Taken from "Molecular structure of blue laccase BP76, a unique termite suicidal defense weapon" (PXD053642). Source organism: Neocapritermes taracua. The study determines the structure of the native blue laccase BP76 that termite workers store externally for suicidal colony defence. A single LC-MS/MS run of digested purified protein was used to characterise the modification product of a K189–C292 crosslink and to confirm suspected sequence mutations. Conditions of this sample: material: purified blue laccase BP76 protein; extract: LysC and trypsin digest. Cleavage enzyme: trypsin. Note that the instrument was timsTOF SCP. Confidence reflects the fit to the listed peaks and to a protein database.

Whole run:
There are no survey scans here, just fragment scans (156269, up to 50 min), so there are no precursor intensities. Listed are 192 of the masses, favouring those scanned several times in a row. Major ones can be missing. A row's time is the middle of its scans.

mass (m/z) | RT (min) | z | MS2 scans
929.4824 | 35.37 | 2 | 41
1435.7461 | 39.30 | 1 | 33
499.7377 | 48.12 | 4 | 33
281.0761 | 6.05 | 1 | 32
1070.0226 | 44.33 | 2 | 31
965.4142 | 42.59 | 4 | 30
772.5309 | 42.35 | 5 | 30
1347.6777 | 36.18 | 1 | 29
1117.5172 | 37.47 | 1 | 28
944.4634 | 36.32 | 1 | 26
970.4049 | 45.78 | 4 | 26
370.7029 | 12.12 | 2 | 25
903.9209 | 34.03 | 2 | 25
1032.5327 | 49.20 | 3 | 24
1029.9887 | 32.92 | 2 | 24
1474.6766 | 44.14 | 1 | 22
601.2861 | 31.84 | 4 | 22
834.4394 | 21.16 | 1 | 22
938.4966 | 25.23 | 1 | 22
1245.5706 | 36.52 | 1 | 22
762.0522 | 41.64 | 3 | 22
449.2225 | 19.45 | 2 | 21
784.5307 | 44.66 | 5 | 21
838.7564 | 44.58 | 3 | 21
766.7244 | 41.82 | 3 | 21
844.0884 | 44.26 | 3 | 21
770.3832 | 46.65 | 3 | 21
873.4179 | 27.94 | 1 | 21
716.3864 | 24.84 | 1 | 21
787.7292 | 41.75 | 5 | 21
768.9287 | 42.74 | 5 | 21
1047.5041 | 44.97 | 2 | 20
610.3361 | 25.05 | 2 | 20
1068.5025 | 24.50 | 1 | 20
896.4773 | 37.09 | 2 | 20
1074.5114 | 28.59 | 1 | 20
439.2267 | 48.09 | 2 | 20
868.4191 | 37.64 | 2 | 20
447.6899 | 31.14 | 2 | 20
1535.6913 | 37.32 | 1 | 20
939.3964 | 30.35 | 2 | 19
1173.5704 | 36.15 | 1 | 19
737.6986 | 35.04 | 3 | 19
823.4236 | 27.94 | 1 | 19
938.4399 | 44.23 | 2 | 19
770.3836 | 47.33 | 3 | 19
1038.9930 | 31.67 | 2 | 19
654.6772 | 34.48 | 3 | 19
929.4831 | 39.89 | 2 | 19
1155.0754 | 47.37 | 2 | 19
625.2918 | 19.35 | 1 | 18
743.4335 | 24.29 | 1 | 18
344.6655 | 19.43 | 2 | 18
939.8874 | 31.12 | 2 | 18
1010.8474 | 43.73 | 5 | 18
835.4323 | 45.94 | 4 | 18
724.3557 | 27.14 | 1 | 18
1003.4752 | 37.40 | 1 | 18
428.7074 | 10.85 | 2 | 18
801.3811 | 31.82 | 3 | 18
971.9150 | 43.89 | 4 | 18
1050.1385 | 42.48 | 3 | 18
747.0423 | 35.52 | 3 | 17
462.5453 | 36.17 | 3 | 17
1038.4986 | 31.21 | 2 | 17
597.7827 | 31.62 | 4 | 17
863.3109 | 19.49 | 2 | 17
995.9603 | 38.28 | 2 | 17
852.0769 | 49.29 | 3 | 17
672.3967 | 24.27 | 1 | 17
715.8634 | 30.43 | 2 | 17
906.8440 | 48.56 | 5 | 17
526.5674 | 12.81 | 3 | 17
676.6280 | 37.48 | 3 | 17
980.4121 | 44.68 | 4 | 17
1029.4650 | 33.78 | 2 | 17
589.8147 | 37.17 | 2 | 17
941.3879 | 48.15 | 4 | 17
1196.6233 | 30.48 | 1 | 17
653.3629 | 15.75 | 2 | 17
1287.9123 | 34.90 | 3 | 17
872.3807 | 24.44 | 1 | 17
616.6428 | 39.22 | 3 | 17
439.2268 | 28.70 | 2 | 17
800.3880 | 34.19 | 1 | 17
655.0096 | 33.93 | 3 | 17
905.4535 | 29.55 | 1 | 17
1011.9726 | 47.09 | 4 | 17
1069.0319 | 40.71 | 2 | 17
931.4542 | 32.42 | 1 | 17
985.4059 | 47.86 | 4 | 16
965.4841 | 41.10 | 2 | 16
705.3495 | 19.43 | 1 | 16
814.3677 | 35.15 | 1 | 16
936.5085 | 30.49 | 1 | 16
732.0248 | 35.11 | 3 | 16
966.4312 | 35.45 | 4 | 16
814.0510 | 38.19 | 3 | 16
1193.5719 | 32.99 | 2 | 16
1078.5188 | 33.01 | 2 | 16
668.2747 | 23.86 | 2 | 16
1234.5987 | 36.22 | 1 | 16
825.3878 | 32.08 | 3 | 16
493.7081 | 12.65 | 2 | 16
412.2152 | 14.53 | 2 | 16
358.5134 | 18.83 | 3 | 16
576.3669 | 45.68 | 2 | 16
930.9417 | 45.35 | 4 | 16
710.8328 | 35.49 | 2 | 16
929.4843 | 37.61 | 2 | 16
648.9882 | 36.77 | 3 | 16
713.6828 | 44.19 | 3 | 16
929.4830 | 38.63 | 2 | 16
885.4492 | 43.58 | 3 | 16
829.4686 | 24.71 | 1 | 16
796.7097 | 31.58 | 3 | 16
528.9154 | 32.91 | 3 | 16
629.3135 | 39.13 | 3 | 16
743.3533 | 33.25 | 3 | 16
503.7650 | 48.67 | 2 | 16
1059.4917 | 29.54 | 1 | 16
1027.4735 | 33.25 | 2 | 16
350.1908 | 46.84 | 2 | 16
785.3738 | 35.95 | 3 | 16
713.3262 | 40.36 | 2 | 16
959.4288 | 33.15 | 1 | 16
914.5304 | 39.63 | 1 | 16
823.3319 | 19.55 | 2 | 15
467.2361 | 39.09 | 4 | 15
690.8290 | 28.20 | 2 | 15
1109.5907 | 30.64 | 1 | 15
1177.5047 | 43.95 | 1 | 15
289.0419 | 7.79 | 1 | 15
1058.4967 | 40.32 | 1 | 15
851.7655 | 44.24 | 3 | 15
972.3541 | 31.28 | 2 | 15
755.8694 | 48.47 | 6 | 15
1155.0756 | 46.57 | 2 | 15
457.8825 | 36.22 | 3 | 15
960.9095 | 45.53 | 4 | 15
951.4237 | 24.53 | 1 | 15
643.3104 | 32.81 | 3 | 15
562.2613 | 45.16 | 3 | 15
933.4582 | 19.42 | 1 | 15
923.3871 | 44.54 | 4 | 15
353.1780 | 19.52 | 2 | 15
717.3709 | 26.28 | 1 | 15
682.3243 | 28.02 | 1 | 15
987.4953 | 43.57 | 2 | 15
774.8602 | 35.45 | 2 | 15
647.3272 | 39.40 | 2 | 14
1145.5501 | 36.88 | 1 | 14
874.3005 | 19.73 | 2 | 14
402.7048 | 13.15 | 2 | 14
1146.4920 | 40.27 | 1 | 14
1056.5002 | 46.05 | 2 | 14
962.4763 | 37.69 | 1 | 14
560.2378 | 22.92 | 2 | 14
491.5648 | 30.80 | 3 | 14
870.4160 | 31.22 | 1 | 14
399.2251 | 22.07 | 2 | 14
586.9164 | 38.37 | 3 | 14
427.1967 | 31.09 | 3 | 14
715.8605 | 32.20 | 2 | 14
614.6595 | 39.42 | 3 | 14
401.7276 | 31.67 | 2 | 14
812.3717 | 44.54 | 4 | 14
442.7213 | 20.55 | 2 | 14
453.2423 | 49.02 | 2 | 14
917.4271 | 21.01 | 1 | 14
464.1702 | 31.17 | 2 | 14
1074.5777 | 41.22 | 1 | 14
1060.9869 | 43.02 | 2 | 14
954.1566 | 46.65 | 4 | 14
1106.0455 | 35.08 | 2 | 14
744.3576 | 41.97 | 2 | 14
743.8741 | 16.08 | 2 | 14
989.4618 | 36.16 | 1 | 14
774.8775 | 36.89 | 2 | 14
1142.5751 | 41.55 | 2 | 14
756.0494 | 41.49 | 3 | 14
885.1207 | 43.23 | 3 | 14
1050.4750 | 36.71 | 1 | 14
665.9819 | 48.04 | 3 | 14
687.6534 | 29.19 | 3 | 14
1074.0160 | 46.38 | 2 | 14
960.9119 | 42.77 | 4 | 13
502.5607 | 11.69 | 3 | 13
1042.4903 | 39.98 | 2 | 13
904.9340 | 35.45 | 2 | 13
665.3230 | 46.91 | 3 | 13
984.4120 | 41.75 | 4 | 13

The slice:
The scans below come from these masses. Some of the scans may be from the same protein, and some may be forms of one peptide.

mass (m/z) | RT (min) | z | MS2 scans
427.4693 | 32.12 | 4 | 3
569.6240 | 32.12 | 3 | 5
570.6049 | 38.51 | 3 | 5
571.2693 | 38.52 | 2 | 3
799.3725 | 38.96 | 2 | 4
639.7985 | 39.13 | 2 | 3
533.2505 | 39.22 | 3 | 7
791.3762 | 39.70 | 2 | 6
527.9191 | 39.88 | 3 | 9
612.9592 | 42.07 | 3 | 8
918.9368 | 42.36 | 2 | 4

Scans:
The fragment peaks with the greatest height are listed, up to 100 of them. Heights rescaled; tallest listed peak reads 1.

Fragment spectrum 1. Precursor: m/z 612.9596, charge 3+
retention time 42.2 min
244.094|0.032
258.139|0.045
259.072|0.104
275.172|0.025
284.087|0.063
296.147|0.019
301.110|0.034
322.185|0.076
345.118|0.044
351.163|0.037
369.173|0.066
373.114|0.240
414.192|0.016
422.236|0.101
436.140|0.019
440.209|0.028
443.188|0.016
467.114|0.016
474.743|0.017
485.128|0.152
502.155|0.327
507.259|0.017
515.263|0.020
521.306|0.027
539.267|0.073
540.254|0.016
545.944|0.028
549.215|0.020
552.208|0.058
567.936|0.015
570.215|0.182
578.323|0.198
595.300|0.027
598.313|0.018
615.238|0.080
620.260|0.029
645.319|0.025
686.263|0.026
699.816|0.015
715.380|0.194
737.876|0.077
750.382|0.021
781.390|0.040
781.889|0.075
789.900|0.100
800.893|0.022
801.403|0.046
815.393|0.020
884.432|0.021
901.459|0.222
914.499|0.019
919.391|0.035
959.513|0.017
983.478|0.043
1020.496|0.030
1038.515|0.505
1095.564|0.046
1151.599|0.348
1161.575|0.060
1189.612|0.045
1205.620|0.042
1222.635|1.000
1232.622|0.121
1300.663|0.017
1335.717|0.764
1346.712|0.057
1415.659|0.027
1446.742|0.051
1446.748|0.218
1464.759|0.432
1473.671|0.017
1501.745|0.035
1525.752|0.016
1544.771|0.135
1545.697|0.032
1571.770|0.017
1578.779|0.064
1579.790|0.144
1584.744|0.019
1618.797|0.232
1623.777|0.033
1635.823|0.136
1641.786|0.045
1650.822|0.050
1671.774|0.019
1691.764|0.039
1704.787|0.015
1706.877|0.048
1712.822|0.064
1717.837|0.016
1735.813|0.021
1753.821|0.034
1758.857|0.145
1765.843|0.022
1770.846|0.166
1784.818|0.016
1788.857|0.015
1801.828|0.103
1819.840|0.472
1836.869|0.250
Proposed peptide: no confident match

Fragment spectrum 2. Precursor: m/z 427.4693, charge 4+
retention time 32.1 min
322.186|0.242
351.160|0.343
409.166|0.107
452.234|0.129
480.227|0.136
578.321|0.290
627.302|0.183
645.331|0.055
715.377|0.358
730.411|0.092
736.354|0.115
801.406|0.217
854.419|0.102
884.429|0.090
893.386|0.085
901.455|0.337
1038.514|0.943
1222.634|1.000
Proposed peptide: AGNELAIHWHGVFQK
Match confidence: 0.90
Source protein: Laccase BP76 (A0A0S3AND7, Neocapritermes taracua)
Annotation: WHGV internal 480.227, y5 578.321, y6 715.377, y7-NH3 884.429, y7 901.455, y8 1038.514, y10 1222.634

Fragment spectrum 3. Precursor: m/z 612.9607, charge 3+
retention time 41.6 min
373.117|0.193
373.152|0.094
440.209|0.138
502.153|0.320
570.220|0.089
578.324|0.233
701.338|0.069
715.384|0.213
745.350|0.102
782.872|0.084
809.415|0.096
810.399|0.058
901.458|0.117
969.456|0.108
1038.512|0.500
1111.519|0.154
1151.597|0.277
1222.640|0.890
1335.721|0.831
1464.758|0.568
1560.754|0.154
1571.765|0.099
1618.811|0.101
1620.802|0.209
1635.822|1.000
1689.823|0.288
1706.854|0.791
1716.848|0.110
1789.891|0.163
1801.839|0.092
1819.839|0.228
Relative to scan 2, the neutral mass is about 130.01 Da heavier. Shared peaks include that scan's y5, y6, y7, y8 and y10.
Proposed peptide: M[Oxidation]AGN[Ammonia-loss]ELAIHWHGVFQK
Match confidence: 0.70
Source protein: Laccase BP76 (A0A0S3AND7, Neocapritermes taracua), if the peptide is right
Annotation: b4 373.117, b5 502.153, y5 578.324, y6 715.384, y7 901.458, y8 1038.512, y9 1151.597, y10 1222.640, y11 1335.721, y12 1464.758, y14 1618.811, y15 1689.823

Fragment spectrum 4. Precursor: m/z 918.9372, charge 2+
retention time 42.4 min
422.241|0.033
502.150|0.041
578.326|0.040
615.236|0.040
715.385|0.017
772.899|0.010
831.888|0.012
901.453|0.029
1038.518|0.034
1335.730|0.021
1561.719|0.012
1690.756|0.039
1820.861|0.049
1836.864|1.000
Relative to scan 2, the neutral mass is about 130.01 Da heavier. Shared peaks include scan 2's y5, y6, y7 and y8.
Proposed peptide: M[Oxidation]AGN[Ammonia-loss]ELAIHWHGVFQK
Match confidence: 0.70
Source protein: Laccase BP76 (A0A0S3AND7, Neocapritermes taracua), if the peptide is right
Annotation: y3 422.241, b5 502.150, y5 578.326, b6 615.236, y6 715.385, y13-NH3(2+) 772.899, y7 901.453, y8 1038.518, y11 1335.730, b15 1690.756, precursor 1836.864

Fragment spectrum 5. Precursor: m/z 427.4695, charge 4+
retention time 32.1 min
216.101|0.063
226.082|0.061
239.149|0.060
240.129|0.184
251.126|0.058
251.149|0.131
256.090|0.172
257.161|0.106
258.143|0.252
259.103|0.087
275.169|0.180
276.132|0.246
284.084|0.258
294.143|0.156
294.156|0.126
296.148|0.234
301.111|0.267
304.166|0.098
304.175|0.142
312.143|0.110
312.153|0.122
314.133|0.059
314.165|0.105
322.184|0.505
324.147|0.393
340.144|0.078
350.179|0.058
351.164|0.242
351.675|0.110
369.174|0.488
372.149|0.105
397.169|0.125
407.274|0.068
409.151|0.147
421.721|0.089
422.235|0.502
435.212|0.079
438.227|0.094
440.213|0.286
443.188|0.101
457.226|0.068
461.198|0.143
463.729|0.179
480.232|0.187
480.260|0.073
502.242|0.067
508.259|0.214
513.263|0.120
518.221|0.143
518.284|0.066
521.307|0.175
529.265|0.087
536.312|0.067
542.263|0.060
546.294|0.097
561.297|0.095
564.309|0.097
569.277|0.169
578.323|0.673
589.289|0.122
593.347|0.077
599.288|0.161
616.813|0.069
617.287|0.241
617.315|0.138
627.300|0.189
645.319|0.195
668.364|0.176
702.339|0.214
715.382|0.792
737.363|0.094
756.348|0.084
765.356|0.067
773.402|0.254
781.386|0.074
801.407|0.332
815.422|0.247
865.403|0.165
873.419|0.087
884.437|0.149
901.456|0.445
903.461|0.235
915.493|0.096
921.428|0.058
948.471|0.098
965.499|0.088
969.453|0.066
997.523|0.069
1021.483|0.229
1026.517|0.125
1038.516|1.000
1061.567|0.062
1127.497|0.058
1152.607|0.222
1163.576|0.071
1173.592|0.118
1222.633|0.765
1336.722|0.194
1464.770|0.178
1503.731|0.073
The same precursor as scan 2 and at about the same time. Shared peaks include scan 2's y5, y6, y7, y8 and y10.
Proposed peptide: AGNELAIHWHGVFQK
Match confidence: 0.99
Source protein: Laccase BP76 (A0A0S3AND7, Neocapritermes taracua)
Annotation: b3-NH3 226.082, y2-NH3 258.143, y2 275.169, HGV internal 294.156, GNE internal 301.111, ELA internal 314.165, AIH internal 322.184, b4 372.149, y3 422.235, HWH internal 461.198, WHGV internal 480.232, AIHW internal 508.259, HWHG internal 518.221, y4 521.307, y5-NH3 561.297, y5 578.323, y11(2+) 668.364, y6 715.382, y13-NH3(2+) 781.386, y7-NH3 884.437, y7 901.456, y8-NH3 1021.483, y8 1038.516, y10 1222.633, y12 1464.770

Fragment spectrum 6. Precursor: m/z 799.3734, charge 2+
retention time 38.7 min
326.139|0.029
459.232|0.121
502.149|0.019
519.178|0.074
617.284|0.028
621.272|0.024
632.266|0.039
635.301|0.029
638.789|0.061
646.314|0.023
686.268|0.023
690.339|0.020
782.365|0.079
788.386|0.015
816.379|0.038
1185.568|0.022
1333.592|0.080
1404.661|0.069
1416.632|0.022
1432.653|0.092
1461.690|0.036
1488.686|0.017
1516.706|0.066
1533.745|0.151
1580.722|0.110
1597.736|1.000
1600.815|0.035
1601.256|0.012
Proposed peptide: M[Oxidation]AGNELAIHWHGVF
Match confidence: 0.99
Source protein: Laccase BP76 (A0A0S3AND7, Neocapritermes taracua)
Annotation: b4-CH4SO 326.139, y4 459.232, b5-NH3 502.149, b5 519.178, b6 632.266, b11(2+) 638.789, b7-NH3 686.268, y12(2+) 690.339, y6 782.365, a8 788.386, b8 816.379, b12 1333.592, a13 1404.661, b13 1432.653, precursor 1597.736

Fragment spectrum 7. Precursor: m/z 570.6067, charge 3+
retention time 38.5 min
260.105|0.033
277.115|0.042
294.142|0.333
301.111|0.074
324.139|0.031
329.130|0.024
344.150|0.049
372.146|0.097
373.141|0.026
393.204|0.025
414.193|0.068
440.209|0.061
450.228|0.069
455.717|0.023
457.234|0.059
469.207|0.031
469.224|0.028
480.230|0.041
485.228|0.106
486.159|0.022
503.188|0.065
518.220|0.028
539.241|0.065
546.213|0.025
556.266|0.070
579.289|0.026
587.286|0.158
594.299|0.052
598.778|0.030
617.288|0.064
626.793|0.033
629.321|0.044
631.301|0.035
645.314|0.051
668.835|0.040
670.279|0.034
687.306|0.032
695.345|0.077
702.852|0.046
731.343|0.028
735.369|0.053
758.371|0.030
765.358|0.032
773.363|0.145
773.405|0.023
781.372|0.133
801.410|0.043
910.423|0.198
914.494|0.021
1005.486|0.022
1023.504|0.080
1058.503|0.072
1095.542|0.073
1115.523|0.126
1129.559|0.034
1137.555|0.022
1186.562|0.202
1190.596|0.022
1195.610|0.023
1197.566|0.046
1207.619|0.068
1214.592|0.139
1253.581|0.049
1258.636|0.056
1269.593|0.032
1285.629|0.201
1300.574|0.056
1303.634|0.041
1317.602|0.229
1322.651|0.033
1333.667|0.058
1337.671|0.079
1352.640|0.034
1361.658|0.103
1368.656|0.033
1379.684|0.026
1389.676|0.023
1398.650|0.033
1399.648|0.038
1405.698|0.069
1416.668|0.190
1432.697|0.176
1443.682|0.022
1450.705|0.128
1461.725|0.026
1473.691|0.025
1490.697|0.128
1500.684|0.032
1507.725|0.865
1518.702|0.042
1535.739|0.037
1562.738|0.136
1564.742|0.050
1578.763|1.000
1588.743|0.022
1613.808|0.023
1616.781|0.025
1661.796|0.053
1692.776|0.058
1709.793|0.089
Proposed peptide: MAGNELAIHWHGVFQ
Match confidence: 0.99
Source protein: Laccase BP76 (A0A0S3AND7, Neocapritermes taracua)
Annotation: b3 260.105, y2-NH3 277.115, y2 294.142, GNE internal 301.111, HW internal 324.139, AGNE internal 372.146, y3 393.204, GNEL internal 414.193, y4 450.228, y7(2+) 455.717, b9(2+) 469.224, WHGV internal 480.230, b5-NH3 486.159, b5 503.188, HWHG internal 518.220, y5 587.286, y11(2+) 668.835, b7-NH3 670.279, b7 687.306, y6 773.363, y14-NH3(2+) 781.372, y7 910.423, y8 1023.504, y10-NH3 1190.596, y10 1207.619, b12-NH3 1300.574, b12 1317.602, b13-H2O 1398.650, b13-NH3 1399.648, b13 1416.668, y12-H2O 1432.697, y12 1450.705, y13-NH3 1490.697, y13 1507.725, y14 1578.763, precursor 1709.793

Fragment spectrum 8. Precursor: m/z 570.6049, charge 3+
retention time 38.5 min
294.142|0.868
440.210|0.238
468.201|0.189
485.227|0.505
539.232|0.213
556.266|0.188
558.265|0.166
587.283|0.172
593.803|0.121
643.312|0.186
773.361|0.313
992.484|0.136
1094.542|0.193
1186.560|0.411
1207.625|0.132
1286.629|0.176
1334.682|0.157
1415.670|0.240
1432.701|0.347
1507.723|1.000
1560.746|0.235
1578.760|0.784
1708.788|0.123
The same precursor as scan 7 and at about the same time. Recurring here: scan 7's y2, y5, y6, y10, y13 and y14.
Proposed peptide: MAGNELAIHWHGVFQ
Match confidence: 0.99
Source protein: Laccase BP76 (A0A0S3AND7, Neocapritermes taracua)
Annotation: y2 294.142, y5 587.283, y6 773.361, y9 1094.542, y10 1207.625, y12-H2O 1432.701, y13 1507.723, y14-H2O 1560.746, y14 1578.760

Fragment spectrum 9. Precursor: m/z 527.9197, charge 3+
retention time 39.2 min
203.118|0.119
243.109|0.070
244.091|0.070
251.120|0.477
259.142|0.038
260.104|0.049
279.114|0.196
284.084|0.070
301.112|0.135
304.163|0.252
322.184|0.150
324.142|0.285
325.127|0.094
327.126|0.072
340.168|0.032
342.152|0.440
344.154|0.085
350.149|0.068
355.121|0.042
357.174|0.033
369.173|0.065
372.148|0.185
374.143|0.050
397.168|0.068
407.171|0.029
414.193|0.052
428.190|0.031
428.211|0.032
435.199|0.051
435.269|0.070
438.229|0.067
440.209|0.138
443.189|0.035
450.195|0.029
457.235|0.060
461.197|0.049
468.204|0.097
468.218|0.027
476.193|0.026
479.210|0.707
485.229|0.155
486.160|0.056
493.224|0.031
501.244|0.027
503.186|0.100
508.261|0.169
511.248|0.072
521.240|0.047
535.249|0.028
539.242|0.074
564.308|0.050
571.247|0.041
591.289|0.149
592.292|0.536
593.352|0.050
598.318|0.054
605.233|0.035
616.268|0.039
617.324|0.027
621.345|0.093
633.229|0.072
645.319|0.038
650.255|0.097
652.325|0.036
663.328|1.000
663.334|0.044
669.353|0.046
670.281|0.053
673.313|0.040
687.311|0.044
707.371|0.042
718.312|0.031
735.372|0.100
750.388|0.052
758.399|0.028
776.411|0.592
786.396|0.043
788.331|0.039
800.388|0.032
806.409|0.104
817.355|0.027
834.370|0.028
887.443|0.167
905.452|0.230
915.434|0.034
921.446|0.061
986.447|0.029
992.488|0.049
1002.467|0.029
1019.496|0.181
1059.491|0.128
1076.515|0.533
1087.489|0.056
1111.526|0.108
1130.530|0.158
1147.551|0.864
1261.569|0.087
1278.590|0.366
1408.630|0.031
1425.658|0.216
Against scan 6, this peptide measures about 15.99 Da lighter. Moved by the same mass: that scan's b5 to 503.186, b6 to 616.268, b8 to 800.388.
Proposed peptide: MAGNELAIHWHGVF
Match confidence: 0.50
Source protein: Laccase BP76 (A0A0S3AND7, Neocapritermes taracua), if the peptide is right
Annotation: b3 260.104, y3-H2O 304.163, b4 374.143, b5-NH3 486.160, b5 503.186, b6 616.268, y5 645.319, b7-NH3 670.281, b7 687.311, b8 800.388

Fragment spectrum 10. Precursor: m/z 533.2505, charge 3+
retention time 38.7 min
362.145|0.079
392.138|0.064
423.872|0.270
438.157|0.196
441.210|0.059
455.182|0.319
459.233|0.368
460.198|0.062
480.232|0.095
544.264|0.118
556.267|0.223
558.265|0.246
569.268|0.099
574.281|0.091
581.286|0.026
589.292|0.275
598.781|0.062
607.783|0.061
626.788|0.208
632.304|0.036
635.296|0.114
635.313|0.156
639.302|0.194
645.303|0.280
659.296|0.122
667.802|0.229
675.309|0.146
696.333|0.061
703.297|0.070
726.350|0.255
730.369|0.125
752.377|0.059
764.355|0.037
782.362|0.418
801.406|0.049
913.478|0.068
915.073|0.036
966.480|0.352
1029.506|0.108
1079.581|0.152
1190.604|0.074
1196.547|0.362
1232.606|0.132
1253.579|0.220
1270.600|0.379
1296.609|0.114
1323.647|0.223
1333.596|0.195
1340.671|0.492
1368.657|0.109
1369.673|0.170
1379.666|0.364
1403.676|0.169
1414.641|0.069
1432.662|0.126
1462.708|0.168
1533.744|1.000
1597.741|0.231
The same neutral mass as scan 6, at another charge and at about the same time. Shared peaks include that scan's b12, b13, y4 and y6.
Proposed peptide: M[Oxidation]AGNELAIHWHGVF
Match confidence: 0.99
Source protein: Laccase BP76 (A0A0S3AND7, Neocapritermes taracua)
Annotation: b5-CH4SO 455.182, y4 459.233, WHGV internal 480.232, IHWH internal 574.281, b7-CH4SO 639.302, y5 645.303, b7 703.297, y6 782.362, y8 966.480, y10-H2O 1190.604, b12 1333.596, b13-CH4SO 1368.657, y12 1379.666, b13-H2O 1414.641, b13 1432.662, precursor 1597.741

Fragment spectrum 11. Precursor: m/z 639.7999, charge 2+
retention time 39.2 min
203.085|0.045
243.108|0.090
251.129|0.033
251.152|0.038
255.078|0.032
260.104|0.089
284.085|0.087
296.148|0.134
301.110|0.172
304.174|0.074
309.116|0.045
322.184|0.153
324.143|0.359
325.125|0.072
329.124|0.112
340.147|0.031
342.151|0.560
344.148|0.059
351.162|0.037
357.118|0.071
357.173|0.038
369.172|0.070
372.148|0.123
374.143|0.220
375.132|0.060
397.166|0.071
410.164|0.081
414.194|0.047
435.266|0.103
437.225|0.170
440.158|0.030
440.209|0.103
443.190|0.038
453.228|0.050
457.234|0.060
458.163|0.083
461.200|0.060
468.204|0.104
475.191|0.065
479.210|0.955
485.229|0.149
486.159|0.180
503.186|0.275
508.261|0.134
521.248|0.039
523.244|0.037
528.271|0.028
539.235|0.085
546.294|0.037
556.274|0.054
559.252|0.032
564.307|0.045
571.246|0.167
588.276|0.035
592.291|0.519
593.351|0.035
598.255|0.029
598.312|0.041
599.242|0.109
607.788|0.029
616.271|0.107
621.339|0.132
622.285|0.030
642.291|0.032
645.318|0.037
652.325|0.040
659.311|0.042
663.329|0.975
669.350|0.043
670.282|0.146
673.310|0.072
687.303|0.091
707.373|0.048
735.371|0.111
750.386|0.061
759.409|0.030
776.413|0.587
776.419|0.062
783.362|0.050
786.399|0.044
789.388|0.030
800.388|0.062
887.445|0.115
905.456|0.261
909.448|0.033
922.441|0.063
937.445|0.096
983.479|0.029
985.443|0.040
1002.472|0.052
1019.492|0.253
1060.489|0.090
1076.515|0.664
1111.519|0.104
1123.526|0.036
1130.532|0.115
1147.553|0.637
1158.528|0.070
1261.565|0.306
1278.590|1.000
Against scan 8, this peptide measures about 431.21 Da lighter. Moved by the same mass: that scan's y6 to 342.151 (y2 here), y9 to 663.329 (y5 here), y10 to 776.419 (y6 here), y13 to 1076.515 (y9 here), y14 to 1147.553 (y10 here).
Proposed peptide: MAGNELAIHWH
Match confidence: 0.99
Source protein: Laccase BP76 (A0A0S3AND7, Neocapritermes taracua)
Annotation: b2 203.085, AGN internal 243.108, b3 260.104, GNE internal 301.110, AIH internal 322.184, y2-H2O 324.143, y2 342.151, b4-NH3 357.118, NEL internal 357.173, AGNE internal 372.148, b4 374.143, GNEL internal 414.194, LAIH internal 435.266, IHW internal 437.225, y7(2+) 453.228, y3-H2O 461.200, a5 475.191, y3 479.210, b5-NH3 486.159, b5 503.186, AIHW internal 508.261, a6 588.276, y4 592.291, b6-H2O 598.255, b6-NH3 599.242, b6 616.271, a7 659.311, y5 663.329, b7-NH3 670.282, b7 687.303, y6 776.419, b8-NH3 783.362, b8 800.388, y7-H2O 887.445, y7 905.456, a9 909.448, b9 937.445, y8-NH3 1002.472, y8 1019.492, y9 1076.515, b10 1123.526, y10-NH3 1130.532, y10 1147.553, precursor 1278.590

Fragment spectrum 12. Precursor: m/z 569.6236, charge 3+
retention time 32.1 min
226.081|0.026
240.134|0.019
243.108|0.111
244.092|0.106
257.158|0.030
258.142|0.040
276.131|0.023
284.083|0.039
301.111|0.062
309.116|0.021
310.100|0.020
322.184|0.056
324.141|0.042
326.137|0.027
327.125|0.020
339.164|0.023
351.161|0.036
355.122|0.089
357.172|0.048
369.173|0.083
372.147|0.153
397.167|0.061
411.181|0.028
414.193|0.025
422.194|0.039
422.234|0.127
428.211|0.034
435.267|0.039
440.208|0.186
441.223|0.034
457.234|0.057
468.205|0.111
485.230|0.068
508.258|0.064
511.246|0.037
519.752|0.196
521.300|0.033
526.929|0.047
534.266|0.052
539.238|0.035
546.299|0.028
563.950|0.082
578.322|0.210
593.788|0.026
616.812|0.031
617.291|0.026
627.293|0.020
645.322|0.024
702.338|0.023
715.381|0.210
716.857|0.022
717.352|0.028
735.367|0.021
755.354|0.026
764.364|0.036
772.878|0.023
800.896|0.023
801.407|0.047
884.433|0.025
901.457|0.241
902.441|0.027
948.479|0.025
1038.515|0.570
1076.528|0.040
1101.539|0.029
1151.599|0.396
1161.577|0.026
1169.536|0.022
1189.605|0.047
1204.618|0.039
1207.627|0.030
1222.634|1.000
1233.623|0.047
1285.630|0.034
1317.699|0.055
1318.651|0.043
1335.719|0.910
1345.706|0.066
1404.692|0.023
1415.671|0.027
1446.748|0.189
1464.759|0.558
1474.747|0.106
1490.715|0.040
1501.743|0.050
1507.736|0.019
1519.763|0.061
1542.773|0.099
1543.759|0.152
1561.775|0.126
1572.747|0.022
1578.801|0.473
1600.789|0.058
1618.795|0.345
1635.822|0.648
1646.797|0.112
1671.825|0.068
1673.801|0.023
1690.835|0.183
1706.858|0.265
Same neutral mass as scan 5, in a different charge state and at about the same time. Shared peaks include scan 5's y3, y4, y5, y6, y7, y8, y10 and y12.
Proposed peptide: AGNELAIHWHGVFQK
Match confidence: 0.99
Source protein: Laccase BP76 (A0A0S3AND7, Neocapritermes taracua)
Annotation: b3-NH3 226.081, b3 243.108, NE internal 244.092, y2-H2O 257.158, y2-NH3 258.142, FQ internal 276.131, GNE internal 301.111, AIH internal 322.184, HW internal 324.141, NEL-H2O internal 339.164, b4-NH3 355.122, NEL internal 357.172, b4 372.147, GNEL internal 414.193, y3 422.234, NELA internal 428.211, LAIH internal 435.267, HGVF internal 441.223, a5 457.234, b5-NH3 468.205, b5 485.230, AIHW internal 508.258, y8-NH3(2+) 511.246, y4 521.300, b6-NH3 539.238, precursor-NH3(3+) 563.950, y5 578.322, b11(2+) 593.788, y6 715.381, b13(2+) 716.857, b13(2+)+i 717.352, y7-NH3 884.433, y7 901.457, y8 1038.515, y9 1151.599, b11-NH3 1169.536, y10 1222.634, b12 1285.630, y11 1335.719, b13-NH3 1415.671, y12-H2O 1446.748, y12 1464.759, y13-NH3 1561.775, y13 1578.801, y14-NH3 1618.795, y14 1635.822, precursor 1706.858

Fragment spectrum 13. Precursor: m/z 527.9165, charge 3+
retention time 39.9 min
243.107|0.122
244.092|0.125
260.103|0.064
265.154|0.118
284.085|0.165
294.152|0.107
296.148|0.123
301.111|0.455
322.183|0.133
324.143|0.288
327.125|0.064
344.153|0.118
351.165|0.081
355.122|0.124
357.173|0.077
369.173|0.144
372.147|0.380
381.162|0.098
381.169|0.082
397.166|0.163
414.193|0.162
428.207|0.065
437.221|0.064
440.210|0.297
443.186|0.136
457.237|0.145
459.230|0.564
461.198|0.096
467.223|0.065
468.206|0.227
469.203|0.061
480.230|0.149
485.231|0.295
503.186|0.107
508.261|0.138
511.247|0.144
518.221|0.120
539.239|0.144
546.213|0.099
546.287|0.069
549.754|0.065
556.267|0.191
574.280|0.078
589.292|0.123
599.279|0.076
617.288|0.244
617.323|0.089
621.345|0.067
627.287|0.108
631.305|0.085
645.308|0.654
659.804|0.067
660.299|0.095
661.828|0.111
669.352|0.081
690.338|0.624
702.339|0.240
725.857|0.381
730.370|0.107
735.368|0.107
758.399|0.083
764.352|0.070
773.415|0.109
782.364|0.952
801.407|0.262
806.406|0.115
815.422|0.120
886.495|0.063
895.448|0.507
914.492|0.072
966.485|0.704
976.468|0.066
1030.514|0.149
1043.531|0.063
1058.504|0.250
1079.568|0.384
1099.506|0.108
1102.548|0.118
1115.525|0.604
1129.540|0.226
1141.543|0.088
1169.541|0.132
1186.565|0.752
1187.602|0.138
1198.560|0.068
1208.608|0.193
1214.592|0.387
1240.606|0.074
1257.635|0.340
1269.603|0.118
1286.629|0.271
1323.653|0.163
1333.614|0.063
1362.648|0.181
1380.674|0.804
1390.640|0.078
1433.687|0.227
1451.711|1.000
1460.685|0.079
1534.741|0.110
Compared with scan 10, this peptide measures about 16.00 Da lighter. Recurring here: that scan's y4, y5, y6 and y8.
Proposed peptide: MAGNELAIHWHGVF
Match confidence: 0.90
Source protein: Laccase BP76 (A0A0S3AND7, Neocapritermes taracua)
Annotation: AGN internal 243.107, b3 260.103, y2 265.154, HGV internal 294.152, GNE internal 301.111, AIH internal 322.183, NEL internal 357.173, AGNE internal 372.147, WHG internal 381.162, GNEL internal 414.193, NELA internal 428.207, IHW internal 437.221, y4 459.230, HWH internal 461.198, WHGV internal 480.230, b5 503.186, AIHW internal 508.261, HWHG internal 518.221, IHWH internal 574.280, y5 645.308, y11(2+) 661.828, y12(2+) 690.338, y13(2+) 725.857, y6 782.364, y7 895.448, y8 966.485, y9 1079.568, y10 1208.608, y12-NH3 1362.648, y13-NH3 1433.687

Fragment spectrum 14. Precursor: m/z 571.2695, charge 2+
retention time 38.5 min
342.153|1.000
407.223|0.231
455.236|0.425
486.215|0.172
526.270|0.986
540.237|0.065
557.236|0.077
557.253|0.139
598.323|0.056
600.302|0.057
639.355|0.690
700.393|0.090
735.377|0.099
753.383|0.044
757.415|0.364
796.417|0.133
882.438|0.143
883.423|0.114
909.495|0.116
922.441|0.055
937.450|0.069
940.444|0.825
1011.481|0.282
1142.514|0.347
Against scan 11, this peptide measures about 137.06 Da lighter. The peaks in common include that scan's b9. Shifted by that mass: scan 11's y3 to 342.153 (y2 here), y4 to 455.236 (y3 here), y5 to 526.270 (y4 here), y6 to 639.355 (y5 here), y8 to 882.438 (y7 here).
Proposed peptide: MAGNELAIHW
Match confidence: 0.99
Source protein: Laccase BP76 (A0A0S3AND7, Neocapritermes taracua)
Annotation: y2 342.153, y3 455.236, y4 526.270, y5 639.355, y7 882.438, y8-NH3 922.441, b9 937.450

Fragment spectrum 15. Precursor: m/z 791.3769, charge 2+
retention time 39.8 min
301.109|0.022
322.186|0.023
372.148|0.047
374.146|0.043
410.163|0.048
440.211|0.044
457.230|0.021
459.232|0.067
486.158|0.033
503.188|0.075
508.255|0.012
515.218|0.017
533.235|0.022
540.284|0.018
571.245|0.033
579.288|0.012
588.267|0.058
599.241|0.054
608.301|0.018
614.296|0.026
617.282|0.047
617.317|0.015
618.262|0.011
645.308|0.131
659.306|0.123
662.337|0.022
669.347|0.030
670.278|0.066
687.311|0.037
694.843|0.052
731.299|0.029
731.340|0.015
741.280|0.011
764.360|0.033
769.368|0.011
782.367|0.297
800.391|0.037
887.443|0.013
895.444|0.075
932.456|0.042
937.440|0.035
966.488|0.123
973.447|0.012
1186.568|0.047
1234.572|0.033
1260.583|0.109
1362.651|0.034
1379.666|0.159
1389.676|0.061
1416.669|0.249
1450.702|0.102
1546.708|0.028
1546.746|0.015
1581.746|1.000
Same neutral mass as scan 13, at another charge and at about the same time. Shared peaks include scan 13's b5, y4, y5, y6, y7 and y8.
Proposed peptide: MAGNELAIHWHGVF
Match confidence: 0.99
Source protein: Laccase BP76 (A0A0S3AND7, Neocapritermes taracua)
Annotation: GNE internal 301.109, AIH internal 322.186, AGNE internal 372.148, b4 374.146, y4 459.232, b5-NH3 486.158, b5 503.188, y9(2+) 540.284, b6-NH3 599.241, y5 645.308, b12(2+) 659.306, b7-NH3 670.278, b7 687.311, y6 782.367, b8 800.391, y7 895.444, b9 937.440, y8 966.488, b11 1260.583, y12-NH3 1362.651, y12 1379.666, b13 1416.669, y13 1450.702, precursor 1581.746

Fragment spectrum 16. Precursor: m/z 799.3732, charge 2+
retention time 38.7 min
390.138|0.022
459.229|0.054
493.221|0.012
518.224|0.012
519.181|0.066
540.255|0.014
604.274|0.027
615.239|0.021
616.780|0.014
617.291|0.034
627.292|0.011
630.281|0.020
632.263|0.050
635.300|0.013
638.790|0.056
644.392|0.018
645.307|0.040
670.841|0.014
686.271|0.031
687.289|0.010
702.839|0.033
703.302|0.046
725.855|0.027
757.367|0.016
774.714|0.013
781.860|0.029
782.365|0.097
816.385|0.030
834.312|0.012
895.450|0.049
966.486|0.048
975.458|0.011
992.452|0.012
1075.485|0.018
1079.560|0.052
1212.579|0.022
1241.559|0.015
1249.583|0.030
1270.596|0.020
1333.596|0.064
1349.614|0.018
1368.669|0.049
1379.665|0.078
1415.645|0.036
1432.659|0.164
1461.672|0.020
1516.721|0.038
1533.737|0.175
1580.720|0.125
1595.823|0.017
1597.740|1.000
The same precursor as scan 6 and at about the same time. Recurring here: that scan's b5, b6, b8, b11(2+), b12, b13, y4 and y6.
Proposed peptide: M[Oxidation]AGNELAIHWHGVF
Match confidence: 0.99
Source protein: Laccase BP76 (A0A0S3AND7, Neocapritermes taracua)
Annotation: b4 390.138, y4 459.229, HWHG internal 518.224, b5 519.181, b6-NH3 615.239, b11-NH3(2+) 630.281, b6 632.263, b11(2+) 638.790, y5 645.307, b7-NH3 686.271, b7 703.302, y13(2+) 725.855, y6 782.365, b8 816.385, y7 895.450, y8 966.486, y9 1079.560, b11-CH4SO 1212.579, b12 1333.596, b13-CH4SO 1368.669, y12 1379.665, b13-NH3 1415.645, b13 1432.659, precursor 1597.740

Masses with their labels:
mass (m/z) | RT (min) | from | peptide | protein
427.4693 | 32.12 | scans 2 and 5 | AGNELAIHWHGVFQK | Laccase BP76 (A0A0S3AND7)
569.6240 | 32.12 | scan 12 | AGNELAIHWHGVFQK | Laccase BP76 (A0A0S3AND7)
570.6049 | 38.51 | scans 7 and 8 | MAGNELAIHWHGVFQ | Laccase BP76 (A0A0S3AND7)
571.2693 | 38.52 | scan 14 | MAGNELAIHW | Laccase BP76 (A0A0S3AND7)
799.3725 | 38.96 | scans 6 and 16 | M[Oxidation]AGNELAIHWHGVF | Laccase BP76 (A0A0S3AND7)
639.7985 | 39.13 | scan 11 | MAGNELAIHWH | Laccase BP76 (A0A0S3AND7)
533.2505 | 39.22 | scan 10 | M[Oxidation]AGNELAIHWHGVF | Laccase BP76 (A0A0S3AND7)
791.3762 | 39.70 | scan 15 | MAGNELAIHWHGVF | Laccase BP76 (A0A0S3AND7)
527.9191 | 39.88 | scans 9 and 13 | MAGNELAIHWHGVF | Laccase BP76 (A0A0S3AND7)
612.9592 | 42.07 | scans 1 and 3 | M[Oxidation]AGN[Ammonia-loss]ELAIHWHGVFQK (uncertain) | Laccase BP76 (A0A0S3AND7), if the peptide is right
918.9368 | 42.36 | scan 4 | M[Oxidation]AGN[Ammonia-loss]ELAIHWHGVFQK (uncertain) | Laccase BP76 (A0A0S3AND7), if the peptide is right

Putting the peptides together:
- Scans 2, 5, 6, 7, 8, 10, 11, 12, 13, 14, 15 and 16: 5 peptides of Laccase BP76 (A0A0S3AND7, Neocapritermes taracua). These scans cover residues 130-145 of its 657 residues. Scans 3, 4 and 9 may belong here too.